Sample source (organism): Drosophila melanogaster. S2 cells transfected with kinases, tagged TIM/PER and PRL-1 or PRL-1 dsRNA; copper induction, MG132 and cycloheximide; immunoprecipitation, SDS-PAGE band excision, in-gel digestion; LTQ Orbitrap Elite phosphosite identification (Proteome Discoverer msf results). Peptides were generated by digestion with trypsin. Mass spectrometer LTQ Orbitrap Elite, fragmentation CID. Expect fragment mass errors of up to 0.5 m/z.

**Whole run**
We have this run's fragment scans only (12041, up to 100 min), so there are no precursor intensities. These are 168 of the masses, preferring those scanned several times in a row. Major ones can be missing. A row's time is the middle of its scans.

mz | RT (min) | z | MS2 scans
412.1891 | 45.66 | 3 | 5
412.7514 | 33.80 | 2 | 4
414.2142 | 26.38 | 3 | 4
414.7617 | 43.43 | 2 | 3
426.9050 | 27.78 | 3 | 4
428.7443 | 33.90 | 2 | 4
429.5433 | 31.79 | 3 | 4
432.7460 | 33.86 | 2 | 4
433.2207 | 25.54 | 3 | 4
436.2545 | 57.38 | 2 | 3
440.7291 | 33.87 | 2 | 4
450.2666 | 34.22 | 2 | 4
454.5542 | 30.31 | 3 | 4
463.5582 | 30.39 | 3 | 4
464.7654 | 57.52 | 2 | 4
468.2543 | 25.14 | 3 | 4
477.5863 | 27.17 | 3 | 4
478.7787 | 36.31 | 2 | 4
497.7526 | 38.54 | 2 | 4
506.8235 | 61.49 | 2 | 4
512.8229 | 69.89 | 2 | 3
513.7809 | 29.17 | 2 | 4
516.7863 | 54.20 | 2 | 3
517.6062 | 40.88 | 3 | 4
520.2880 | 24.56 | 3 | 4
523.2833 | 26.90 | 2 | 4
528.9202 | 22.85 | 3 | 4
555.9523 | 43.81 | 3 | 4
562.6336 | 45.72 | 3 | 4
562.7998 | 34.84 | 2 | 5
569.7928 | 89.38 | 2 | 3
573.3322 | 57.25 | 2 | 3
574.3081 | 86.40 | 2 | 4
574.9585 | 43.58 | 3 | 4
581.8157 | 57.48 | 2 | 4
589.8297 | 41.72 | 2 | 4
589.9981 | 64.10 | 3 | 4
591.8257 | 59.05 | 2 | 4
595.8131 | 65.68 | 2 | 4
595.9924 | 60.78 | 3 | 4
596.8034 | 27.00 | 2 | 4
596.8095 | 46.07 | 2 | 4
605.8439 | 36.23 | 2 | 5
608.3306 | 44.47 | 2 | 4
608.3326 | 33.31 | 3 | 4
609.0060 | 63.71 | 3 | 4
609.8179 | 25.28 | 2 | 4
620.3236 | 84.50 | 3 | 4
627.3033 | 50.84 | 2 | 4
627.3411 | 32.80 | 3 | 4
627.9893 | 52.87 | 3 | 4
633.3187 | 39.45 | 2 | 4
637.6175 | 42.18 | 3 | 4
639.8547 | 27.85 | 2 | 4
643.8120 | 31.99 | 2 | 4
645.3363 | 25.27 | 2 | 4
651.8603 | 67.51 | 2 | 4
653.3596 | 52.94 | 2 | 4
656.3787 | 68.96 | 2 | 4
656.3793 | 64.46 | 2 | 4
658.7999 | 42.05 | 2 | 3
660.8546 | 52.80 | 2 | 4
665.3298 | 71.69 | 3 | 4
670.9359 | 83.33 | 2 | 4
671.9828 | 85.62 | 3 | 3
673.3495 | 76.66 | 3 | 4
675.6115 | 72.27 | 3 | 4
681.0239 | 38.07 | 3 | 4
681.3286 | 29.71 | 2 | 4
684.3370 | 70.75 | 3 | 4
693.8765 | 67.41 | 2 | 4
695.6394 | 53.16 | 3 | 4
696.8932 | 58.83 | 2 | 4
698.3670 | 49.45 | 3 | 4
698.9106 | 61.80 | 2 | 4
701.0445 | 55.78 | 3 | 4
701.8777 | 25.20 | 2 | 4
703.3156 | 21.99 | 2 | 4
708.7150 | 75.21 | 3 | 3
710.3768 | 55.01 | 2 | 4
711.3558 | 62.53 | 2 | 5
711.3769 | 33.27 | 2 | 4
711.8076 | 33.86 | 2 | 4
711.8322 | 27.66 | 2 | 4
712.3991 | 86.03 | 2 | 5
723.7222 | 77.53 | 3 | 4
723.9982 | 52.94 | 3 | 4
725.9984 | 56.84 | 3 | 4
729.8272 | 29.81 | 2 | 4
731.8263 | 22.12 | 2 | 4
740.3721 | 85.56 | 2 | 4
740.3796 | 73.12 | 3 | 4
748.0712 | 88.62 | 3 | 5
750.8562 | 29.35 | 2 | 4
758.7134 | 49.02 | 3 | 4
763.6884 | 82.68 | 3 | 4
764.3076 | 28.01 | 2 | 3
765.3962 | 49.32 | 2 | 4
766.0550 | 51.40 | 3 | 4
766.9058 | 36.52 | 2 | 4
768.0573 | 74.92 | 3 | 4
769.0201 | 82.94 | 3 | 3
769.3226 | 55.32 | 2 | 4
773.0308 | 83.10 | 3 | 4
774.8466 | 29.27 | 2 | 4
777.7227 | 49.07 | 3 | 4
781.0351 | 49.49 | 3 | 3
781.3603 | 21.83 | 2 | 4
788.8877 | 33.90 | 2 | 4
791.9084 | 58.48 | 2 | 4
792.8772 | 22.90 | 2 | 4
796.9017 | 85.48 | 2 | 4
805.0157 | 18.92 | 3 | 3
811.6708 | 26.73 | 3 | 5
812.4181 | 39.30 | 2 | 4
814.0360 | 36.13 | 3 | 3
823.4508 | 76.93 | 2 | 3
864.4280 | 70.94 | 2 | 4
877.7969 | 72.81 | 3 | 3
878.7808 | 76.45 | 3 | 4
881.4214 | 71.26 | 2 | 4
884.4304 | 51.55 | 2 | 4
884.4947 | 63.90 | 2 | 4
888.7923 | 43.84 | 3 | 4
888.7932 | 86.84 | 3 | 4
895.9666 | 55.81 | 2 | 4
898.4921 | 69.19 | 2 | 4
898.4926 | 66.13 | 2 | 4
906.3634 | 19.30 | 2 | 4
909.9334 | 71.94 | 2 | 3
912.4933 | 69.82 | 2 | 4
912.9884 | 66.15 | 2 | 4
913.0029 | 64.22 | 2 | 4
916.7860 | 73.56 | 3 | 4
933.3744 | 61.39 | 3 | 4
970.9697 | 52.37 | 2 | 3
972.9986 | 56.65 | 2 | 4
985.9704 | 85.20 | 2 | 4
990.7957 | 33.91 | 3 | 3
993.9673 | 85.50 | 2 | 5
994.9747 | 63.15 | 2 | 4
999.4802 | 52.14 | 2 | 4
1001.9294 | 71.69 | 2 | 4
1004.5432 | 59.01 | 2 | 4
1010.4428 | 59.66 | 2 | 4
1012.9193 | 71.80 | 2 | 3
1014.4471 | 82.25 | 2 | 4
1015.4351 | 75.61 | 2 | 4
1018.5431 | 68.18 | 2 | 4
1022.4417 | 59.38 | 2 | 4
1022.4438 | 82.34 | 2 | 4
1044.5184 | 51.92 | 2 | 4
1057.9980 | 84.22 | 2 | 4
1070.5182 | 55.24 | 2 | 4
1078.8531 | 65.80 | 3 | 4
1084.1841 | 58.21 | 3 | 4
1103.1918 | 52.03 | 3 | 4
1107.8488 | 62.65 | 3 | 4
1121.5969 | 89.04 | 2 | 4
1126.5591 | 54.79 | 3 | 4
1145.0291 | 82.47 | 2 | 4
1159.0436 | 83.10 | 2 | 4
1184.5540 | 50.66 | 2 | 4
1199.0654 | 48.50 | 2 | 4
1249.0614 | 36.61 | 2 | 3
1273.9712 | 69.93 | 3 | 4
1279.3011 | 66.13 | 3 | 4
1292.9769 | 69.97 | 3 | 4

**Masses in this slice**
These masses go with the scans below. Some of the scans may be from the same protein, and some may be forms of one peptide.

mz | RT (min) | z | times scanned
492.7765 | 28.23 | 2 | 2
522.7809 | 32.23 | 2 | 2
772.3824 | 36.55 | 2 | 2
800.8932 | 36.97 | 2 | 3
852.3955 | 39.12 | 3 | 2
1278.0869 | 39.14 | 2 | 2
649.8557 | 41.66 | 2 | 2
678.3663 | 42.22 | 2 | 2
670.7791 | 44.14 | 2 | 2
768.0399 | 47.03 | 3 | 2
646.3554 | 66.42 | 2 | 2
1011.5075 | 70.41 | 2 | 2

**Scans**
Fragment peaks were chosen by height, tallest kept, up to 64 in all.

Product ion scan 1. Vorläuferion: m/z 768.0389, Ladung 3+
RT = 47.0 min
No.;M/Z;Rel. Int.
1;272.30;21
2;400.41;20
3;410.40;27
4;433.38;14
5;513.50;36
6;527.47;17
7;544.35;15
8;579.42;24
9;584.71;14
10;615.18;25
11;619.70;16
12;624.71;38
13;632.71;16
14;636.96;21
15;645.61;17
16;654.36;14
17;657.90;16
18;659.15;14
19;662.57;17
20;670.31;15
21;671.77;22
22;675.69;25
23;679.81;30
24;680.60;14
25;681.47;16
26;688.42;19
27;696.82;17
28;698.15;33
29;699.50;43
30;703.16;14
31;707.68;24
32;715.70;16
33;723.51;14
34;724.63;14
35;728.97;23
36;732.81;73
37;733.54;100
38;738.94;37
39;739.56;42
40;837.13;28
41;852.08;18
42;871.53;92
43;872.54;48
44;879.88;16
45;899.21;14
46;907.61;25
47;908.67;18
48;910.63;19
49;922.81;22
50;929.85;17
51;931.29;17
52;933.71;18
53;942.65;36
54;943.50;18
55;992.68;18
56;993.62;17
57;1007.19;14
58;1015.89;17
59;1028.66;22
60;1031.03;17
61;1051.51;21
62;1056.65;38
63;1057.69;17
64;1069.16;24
Annotation: y_2 272.30, y_5 544.35, y_6 615.18, y_18+++ 624.71, b_12++ 636.96, y_13++ 688.42, b_17++ 879.88, b_20++ 1015.89
Top candidate: TSQDVSPIVDMVDEGNAKGSPR
Probability: 40%
From: Protein quick-to-court (qtc, Q9VMU5), if the peptide is right

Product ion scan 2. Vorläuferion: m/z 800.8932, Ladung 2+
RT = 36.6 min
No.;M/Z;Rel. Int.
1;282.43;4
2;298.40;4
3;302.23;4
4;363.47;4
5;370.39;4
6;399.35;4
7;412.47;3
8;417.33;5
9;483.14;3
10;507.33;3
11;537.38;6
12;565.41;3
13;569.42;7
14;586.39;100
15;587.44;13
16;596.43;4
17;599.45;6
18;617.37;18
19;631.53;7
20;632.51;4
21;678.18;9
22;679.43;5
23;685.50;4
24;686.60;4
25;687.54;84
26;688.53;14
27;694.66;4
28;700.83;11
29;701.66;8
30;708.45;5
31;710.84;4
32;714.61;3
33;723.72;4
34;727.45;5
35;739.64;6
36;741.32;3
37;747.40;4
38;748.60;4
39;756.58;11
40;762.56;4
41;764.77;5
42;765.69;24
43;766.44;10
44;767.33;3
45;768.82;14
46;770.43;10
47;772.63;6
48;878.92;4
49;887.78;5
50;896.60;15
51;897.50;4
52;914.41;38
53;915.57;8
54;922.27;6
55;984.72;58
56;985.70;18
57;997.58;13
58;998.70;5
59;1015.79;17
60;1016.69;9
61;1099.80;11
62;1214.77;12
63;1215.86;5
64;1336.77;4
Annotation: y_6-NH3 569.42, y_6 586.39, y_6 isotope 587.44, b_5-H2O 599.45, b_5 617.37, y_7 687.54, y_7 isotope 688.53, y_13++ 700.83, b_6 714.61, y_9 887.78, b_8-H2O 896.60, b_8-H2O isotope 897.50, b_8 914.41, b_8 isotope 915.57, y_10 984.72, y_10 isotope 985.70, b_9-H2O 997.58, b_9-H2O isotope 998.70, b_9 1015.79, b_9 isotope 1016.69, y_11 1099.80, y_12 1214.77, y_12 isotope 1215.86
Top candidate: SIE(+57.02)DDPSITPGSVAR
Probability: 45%
Lower-ranked matches: (+57.02)-SIEDDPSITPGSVAR - 10%; SIED(+57.02)DPSITPGSVAR - 10%
From: Protein Gawky (gw, Q8SY33), if the peptide is right

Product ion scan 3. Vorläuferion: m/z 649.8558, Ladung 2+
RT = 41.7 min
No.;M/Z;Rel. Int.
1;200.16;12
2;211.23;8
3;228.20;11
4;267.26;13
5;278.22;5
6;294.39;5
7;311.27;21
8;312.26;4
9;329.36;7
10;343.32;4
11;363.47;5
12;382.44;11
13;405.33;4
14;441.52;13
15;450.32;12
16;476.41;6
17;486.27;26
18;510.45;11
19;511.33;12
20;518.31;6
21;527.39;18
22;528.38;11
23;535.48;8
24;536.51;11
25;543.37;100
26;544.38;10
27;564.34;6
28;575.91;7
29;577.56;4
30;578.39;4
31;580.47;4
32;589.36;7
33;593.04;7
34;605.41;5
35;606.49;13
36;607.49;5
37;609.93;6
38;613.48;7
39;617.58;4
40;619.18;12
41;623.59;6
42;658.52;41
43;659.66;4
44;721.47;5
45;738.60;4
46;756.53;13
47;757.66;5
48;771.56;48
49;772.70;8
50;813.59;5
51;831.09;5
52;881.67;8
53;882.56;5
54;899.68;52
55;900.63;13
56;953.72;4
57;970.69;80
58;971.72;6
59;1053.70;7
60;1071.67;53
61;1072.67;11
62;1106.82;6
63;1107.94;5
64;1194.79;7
Annotation: a_2 200.16, b_2-NH3 211.23, b_2 228.20, b_3-H2O 311.27, b_3 329.36, b_4-H2O 382.44, y_8-H2O++ 441.52, y_8++ 450.32, y_4 or y_9++ 486.27, b_5-H2O 510.45, b_5-NH3 511.33, y_10-H2O++ 527.39, b_5 528.38, y_10++ 536.51, y_5 543.37, y_5 isotope 544.38, y_11++ 593.04, a_6 613.48, b_6-H2O 623.59, y_6 658.52, y_6 isotope 659.66, b_7-H2O 738.60, b_7 756.53, b_7 isotope 757.66, y_7 771.56, y_7 isotope 772.70, b_8 813.59, y_8-H2O 881.67, y_8 899.68, y_8 isotope 900.63, y_9 970.69, y_9 isotope 971.72, y_10-H2O 1053.70, y_10 1071.67, y_10 isotope 1072.67, b_11-H2O 1106.82, b_11-H2O isotope 1107.94
Top candidate: NLTAQIDGPTLR
Probability: 99%
From: Protein Gawky (gw, Q8SY33)

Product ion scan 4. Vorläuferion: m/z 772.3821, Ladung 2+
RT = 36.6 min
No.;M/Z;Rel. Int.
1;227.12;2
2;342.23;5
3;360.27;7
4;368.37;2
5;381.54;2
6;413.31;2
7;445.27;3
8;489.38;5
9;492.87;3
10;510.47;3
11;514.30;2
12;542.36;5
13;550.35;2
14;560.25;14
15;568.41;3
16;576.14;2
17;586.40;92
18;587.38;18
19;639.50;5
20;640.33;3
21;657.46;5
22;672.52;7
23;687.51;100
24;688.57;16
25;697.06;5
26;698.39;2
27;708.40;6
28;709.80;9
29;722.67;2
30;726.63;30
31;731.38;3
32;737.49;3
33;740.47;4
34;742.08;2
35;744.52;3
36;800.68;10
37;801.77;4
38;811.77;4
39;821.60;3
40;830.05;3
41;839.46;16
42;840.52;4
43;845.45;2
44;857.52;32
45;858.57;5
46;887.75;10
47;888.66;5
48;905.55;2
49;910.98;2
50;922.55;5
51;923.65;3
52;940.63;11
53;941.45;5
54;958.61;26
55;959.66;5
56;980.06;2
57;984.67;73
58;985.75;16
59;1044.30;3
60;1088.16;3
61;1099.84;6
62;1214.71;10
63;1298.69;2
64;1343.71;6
Annotation: b_4 445.27, y_5 489.38, y_10++ 492.87, b_5-H2O 542.36, b_5 560.25, y_6-H2O 568.41, y_6 586.40, y_6 isotope 587.38, b_6-H2O 639.50, b_6 657.46, y_13++ 672.52, y_7 687.51, y_7 isotope 688.57, b_7 744.52, y_8 800.68, y_8 isotope 801.77, b_8-H2O 839.46, b_8-H2O isotope 840.52, b_8 857.52, b_8 isotope 858.57, y_9 887.75, y_9 isotope 888.66, b_9-H2O 940.63, b_9-H2O isotope 941.45, b_9 958.61, b_9 isotope 959.66, y_10 984.67, y_10 isotope 985.75, y_11 1099.84, y_12 1214.71, b_13 1298.69, y_13 1343.71
Top candidate: SIEDDPSITPGSVAR
Probability: 99%
From: Protein Gawky (gw, Q8SY33)

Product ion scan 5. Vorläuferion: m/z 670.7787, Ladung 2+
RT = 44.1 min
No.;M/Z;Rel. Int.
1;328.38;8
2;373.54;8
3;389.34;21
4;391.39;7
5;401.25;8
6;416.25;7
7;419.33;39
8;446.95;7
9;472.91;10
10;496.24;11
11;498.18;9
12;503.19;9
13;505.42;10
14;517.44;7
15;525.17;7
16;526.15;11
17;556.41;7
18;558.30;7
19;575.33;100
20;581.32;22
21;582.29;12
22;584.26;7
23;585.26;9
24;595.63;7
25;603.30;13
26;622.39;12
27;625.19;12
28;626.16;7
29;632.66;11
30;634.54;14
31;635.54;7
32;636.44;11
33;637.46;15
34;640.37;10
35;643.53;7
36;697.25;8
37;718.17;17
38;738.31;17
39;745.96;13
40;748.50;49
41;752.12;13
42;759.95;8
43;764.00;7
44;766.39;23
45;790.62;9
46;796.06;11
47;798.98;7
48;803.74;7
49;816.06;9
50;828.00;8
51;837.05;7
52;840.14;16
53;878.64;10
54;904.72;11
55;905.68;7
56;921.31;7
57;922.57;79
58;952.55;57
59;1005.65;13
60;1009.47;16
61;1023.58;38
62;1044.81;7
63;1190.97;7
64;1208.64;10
Annotation: y_4 389.34, a_4 391.39, b_4-H2O 401.25, b_4 419.33, b_5-H2O 498.18, y_5-NH3 558.30, y_5 575.33, b_6-H2O 585.26, b_6 603.30, y_6 738.31, b_7-H2O 748.50, b_7 766.39, y_8 922.57, b_8 952.55, b_9-H2O 1005.65, y_9 1009.47, b_9 1023.58, b_11 1208.64
Top candidate: (-17.03)-QGYSPSYWAGQN
Probability: 99%
From: Isoform A of Protein lingerer (lig, Q86S05-2) (or a close relative)

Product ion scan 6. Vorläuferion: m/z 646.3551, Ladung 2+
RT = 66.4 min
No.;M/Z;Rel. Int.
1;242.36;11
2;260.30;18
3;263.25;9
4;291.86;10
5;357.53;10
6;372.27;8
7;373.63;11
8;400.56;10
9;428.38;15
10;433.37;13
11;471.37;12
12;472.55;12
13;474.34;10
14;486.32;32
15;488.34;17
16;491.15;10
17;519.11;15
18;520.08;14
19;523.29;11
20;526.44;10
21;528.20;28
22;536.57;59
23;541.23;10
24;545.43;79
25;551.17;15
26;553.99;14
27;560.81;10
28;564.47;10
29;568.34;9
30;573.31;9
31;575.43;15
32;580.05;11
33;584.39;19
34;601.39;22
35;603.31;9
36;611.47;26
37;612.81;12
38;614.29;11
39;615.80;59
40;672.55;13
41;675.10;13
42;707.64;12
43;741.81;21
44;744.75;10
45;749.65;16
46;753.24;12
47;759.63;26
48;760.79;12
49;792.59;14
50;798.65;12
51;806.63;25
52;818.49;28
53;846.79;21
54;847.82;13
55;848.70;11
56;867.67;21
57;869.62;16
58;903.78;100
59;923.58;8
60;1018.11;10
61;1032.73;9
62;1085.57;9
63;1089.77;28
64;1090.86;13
Annotation: y_2-H2O 242.36, y_2 260.30, b_4-H2O 428.38, y_4 486.32, y_9-H2O++ 536.57, y_9++ 545.43, y_5 672.55, y_6 759.63, y_6 isotope 760.79, b_7 806.63, y_7 846.79, y_7 isotope 847.82, y_8 903.78, b_9 1032.73, y_9 1089.77, y_9 isotope 1090.86
Top candidate: TTWGSSWLLLK
Probability: 99%
From: Protein Gawky (gw, Q8SY33)

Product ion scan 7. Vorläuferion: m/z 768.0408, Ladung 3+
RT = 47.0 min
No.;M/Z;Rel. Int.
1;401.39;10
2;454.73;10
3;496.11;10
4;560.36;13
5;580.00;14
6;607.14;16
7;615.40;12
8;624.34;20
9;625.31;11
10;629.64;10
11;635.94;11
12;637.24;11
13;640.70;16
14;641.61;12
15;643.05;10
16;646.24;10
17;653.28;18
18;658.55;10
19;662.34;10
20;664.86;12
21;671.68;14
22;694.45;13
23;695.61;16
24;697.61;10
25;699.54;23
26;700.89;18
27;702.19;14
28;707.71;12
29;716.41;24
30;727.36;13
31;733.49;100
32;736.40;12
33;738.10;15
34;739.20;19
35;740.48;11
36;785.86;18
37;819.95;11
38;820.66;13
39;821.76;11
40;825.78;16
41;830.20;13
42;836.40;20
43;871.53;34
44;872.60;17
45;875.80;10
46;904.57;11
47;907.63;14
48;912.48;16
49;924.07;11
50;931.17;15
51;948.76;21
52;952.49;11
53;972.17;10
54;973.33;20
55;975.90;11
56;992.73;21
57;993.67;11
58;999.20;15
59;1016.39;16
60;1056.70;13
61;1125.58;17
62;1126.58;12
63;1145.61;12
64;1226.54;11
Annotation: y_12++ 635.94, y_5 699.54, b_16++ or b_8-NH3 716.41, b_8 733.49, y_7 871.53, y_7 isotope 872.60, y_19++ 972.17, b_21++ 1016.39, y_10 1056.70, b_12 1145.61
Top candidate: SANSNASTPTTITGGAN(+0.98)GWLQPR
Probability: 85%
Lower-ranked matches: SANSNASTPTTITGGANGWLQ(+0.98)PR - 10%
From: Protein Gawky (gw, Q8SY33)

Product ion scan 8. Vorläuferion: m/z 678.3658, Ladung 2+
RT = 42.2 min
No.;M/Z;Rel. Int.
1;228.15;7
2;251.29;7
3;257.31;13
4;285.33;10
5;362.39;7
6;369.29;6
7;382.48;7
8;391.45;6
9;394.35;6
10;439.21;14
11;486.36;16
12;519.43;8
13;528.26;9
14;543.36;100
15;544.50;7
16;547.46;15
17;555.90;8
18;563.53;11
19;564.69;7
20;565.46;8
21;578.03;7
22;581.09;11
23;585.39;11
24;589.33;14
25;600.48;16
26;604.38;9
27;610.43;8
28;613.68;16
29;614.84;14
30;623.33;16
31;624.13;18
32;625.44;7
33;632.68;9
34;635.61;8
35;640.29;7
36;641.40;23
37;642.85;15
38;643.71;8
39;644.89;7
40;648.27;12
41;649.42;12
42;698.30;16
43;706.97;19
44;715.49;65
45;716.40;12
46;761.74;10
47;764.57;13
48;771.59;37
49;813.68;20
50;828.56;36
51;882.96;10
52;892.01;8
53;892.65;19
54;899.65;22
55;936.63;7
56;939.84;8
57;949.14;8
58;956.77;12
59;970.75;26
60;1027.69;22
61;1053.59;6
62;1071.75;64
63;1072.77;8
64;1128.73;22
Against scan 3, the neutral mass is about 57.02 Da heavier. Recurring here: that scan's b_2, b_5 and y_5. Moved by the same mass: that scan's y_6 to 715.49, y_7 to 828.56, y_9 to 1027.69, y_10 to 1128.73.
Annotation: b_2 228.15, y_4 486.36, b_5 528.26, y_5 543.36, y_5 isotope 544.50, y_10-H2O++ 555.90, b_6 641.40, y_6 715.49, y_6 isotope 716.40, y_7 828.56, y_9 1027.69, y_10 1128.73
Top candidate: NLTAQID(+57.02)GPTLR
Probability: 70%
From: Protein Gawky (gw, Q8SY33), if the peptide is right

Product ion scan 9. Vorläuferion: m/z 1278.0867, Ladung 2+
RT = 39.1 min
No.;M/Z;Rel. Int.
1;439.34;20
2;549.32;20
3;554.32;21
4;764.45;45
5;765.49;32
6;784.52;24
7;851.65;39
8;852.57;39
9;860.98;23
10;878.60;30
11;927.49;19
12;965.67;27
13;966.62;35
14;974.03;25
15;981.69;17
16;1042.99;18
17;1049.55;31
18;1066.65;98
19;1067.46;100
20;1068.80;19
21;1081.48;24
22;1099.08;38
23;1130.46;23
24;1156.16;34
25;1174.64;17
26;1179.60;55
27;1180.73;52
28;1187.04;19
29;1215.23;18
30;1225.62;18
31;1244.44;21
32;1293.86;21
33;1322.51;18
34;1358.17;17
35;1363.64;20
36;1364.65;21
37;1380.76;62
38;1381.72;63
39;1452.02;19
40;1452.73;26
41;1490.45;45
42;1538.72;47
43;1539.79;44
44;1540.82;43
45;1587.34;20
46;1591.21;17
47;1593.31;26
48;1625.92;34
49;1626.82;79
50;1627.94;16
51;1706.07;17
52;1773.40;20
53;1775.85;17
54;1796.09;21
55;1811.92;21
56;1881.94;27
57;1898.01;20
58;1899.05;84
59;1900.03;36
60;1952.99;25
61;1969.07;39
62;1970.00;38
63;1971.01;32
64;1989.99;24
Annotation: y_4 549.32, y_6 764.45, b_9-H2O 784.52, y_7 851.65, y_8 965.67, y_9-NH3 1049.55, y_9 1066.65, y_10 1179.60, y_11 1293.86, y_12 1380.76, y_12 isotope 1381.72, y_14 1538.72, y_14 isotope 1539.79, y_15 1625.92, y_18 1898.01, y_19 1969.07, y_19 isotope 1970.00, b_21-NH3 1989.99
Top candidate: SSANNLASGQSSASNLTNSTNSTWR
Probability: 99%
From: Protein Gawky (gw, Q8SY33)

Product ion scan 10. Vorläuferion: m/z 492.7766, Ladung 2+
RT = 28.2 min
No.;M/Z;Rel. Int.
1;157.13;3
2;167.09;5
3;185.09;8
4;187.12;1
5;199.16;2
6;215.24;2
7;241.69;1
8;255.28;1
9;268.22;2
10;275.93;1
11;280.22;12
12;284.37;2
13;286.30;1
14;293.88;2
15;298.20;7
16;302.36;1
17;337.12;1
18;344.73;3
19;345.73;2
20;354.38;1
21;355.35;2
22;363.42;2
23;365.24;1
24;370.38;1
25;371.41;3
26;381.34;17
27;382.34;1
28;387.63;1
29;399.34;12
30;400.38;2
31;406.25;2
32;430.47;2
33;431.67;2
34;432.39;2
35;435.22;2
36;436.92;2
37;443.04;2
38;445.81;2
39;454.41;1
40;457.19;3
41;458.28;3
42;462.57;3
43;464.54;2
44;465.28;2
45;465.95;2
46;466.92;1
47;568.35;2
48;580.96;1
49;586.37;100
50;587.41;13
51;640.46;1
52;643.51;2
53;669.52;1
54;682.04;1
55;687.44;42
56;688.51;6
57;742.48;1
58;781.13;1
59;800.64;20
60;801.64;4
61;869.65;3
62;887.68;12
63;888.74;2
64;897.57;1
Relative to scan 4, the neutral mass is about 559.21 Da lighter. The peaks in common include scan 4's y_6, y_7, y_8 and y_9. Moved by the same mass: that scan's b_7 to 185.09 (b_2 here), b_8 to 298.20 (b_3 here), b_9 to 399.34 (b_4 here).
Annotation: b_2-H2O 167.09, b_2 185.09, b_3-H2O 280.22, b_3 298.20, a_4 371.41, b_4-H2O 381.34, b_4-H2O isotope 382.34, b_4 399.34, b_4 isotope 400.38, y_6-H2O 568.35, y_6 586.37, y_6 isotope 587.41, y_7 687.44, y_7 isotope 688.51, y_8 800.64, y_8 isotope 801.64, y_9-H2O 869.65, y_9 887.68, y_9 isotope 888.74
Top candidate: PSITPGSVAR
Probability: 99%
From: Protein Gawky (gw, Q8SY33)

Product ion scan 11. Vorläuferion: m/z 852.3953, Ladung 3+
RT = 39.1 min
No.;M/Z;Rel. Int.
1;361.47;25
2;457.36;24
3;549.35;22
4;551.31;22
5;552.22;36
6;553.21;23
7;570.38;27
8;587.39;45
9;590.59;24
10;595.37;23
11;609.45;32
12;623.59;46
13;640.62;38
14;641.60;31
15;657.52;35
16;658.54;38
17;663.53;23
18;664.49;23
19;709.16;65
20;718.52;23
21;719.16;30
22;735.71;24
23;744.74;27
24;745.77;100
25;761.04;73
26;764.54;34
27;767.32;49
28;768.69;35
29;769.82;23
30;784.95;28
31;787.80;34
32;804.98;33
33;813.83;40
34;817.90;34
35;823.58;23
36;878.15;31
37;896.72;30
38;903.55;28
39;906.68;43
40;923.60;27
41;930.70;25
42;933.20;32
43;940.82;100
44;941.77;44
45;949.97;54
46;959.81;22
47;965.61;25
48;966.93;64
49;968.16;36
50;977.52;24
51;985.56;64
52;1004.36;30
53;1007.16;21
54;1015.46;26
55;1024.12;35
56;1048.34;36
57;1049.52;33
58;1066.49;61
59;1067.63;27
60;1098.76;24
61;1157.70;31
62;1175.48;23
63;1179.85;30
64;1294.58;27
The same neutral mass as scan 9, in a different charge state and at about the same time. Shared peaks include scan 9's y_4, y_6, y_8, y_9 and y_10.
Annotation: y_2 361.47, b_5-NH3 457.36, y_4 549.35, b_6-NH3 570.38, b_6 587.39, y_10++ 590.59, b_7 658.54, y_5 663.53, b_16++ 745.77, y_6 764.54, y_15++ 813.83, b_19++ 896.72, b_10 930.70, y_8 965.61, b_21++ 1004.36, y_9 1066.49, y_9 isotope 1067.63, y_21++ 1098.76, b_13 1175.48, y_10 1179.85
Top candidate: SSANNLASGQSSASNLTNSTNSTWR
Probability: 99%
From: Protein Gawky (gw, Q8SY33)

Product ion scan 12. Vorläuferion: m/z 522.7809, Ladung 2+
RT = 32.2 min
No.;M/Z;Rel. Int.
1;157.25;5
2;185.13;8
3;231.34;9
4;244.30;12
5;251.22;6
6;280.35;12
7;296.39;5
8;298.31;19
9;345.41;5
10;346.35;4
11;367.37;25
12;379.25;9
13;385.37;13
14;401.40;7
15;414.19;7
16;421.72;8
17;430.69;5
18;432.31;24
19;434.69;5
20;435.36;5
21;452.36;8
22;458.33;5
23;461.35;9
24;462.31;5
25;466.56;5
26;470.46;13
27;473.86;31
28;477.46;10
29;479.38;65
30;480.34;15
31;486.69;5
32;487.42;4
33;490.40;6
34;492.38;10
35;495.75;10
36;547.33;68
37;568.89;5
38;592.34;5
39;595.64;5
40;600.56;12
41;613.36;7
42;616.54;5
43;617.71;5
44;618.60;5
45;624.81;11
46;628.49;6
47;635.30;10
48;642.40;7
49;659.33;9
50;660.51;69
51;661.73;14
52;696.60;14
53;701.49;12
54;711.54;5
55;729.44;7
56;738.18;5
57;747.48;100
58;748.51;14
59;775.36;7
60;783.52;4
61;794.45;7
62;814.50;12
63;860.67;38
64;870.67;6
Annotation: a_2 157.25, b_2 185.13, y_2 244.30, b_3-H2O 280.35, b_3 298.31, y_3 345.41, b_4-H2O 367.37, b_4 385.37, y_4 432.31, a_5 or y_9-H2O++ 470.46, y_9++ 479.38, y_5 547.33, b_6 613.36, y_6-H2O 642.40, y_6 660.51, y_7-H2O 729.44, y_7 747.48, y_7 isotope 748.51, b_8-H2O 783.52, y_8 860.67
Top candidate: SPLSIN(+0.98)STPK
Probability: 99%
From: Protein Gawky (gw, Q8SY33)

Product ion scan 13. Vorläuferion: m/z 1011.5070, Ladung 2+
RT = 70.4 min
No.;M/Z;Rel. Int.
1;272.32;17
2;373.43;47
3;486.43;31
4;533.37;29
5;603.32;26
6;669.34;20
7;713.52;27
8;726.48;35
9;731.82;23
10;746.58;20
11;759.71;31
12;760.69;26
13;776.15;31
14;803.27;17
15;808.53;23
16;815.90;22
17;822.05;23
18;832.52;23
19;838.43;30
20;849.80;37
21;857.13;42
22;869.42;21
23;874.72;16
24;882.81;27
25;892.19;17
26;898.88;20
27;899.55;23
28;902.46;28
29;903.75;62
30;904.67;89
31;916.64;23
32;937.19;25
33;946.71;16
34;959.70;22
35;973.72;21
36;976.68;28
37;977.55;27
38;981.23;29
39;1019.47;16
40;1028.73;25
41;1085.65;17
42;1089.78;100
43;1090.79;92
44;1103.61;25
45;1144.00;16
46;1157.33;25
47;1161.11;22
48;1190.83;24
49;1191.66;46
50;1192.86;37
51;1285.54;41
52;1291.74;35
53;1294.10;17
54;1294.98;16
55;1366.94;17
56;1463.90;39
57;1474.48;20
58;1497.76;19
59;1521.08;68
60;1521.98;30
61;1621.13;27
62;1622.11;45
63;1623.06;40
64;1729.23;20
Compared with scan 6, this peptide measures about 730.30 Da heavier. Shared peaks include that scan's y_4, y_6, y_8 and y_9.
Annotation: y_3 373.43, y_4 486.43, b_7-H2O 713.52, y_6 759.71, b_8 832.52, y_8 903.75, b_9-NH3 916.64, y_9 1089.78, y_10 1190.83, y_11 1291.74, y_15 1621.13
Top candidate: TNWTGGNTTWGSSWLLLK
Probability: 99%
From: Protein Gawky (gw, Q8SY33)

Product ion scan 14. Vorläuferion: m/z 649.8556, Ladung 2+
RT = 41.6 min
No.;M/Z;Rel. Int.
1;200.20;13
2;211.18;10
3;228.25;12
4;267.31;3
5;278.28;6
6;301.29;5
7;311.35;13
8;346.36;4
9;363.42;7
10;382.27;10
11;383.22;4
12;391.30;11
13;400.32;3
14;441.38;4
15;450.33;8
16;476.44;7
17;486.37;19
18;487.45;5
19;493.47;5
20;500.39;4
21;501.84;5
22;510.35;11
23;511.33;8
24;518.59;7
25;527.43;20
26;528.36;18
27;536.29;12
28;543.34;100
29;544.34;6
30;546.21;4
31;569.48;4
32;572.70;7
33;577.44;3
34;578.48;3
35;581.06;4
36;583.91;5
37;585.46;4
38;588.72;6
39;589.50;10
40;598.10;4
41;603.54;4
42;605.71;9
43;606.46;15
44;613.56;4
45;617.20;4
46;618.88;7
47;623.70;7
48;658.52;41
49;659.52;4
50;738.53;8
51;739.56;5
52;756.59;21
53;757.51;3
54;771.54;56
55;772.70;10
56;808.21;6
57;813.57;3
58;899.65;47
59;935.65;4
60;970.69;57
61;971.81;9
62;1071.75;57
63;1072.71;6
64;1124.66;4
The same precursor as scan 3 and at about the same time. The peaks in common include that scan's y_5, y_6, y_7, y_8, y_8++, y_9, y_10 and y_10++.
Annotation: a_2 200.20, b_2-NH3 211.18, b_2 228.25, a_3 301.29, b_3-H2O 311.35, b_4-H2O 382.27, b_4 400.32, y_8++ 450.33, y_4 486.37, y_4 isotope 487.45, a_5 500.39, b_5-H2O 510.35, y_10-H2O++ 527.43, b_5 528.36, y_10++ 536.29, y_5 543.34, y_5 isotope 544.34, y_6 658.52, y_6 isotope 659.52, b_7-H2O 738.53, b_7 756.59, b_7 isotope 757.51, y_7 771.54, y_7 isotope 772.70, b_8 813.57, y_8 899.65, y_9 970.69, y_9 isotope 971.81, y_10 1071.75, y_10 isotope 1072.71, b_11 1124.66
Top candidate: NLTAQIDGPTLR
Probability: 99%
From: Protein Gawky (gw, Q8SY33)

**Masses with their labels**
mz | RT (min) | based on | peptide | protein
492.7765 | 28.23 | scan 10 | PSITPGSVAR | gw
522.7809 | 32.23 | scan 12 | SPLSIN(+0.98)STPK | gw
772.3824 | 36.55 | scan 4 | SIEDDPSITPGSVAR | gw
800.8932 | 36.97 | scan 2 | SIE(+57.02)DDPSITPGSVAR (only a guess) | gw, if the peptide is right
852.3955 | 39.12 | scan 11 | SSANNLASGQSSASNLTNSTNSTWR | gw
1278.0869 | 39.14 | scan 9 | SSANNLASGQSSASNLTNSTNSTWR | gw
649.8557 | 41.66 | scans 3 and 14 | NLTAQIDGPTLR | gw
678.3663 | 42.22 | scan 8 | NLTAQID(+57.02)GPTLR (uncertain) | gw, if the peptide is right
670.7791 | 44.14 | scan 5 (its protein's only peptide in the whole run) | (-17.03)-QGYSPSYWAGQN | lig (or a close relative) (rests on one peptide)
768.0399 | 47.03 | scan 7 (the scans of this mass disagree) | SANSNASTPTTITGGAN(+0.98)GWLQPR (site uncertain) | gw
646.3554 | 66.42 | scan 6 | TTWGSSWLLLK | gw
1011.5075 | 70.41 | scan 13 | TNWTGGNTTWGSSWLLLK | gw

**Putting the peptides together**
- Scans 3, 4, 6, 7, 9, 10, 11, 12, 13 and 14: 8 peptides of Protein Gawky (gw, Q8SY33). These scans cover residues 974-998, 1074-1096, 1105-1134 and 1327-1351 of its 1384 residues. Scans 2 and 8 may belong here too.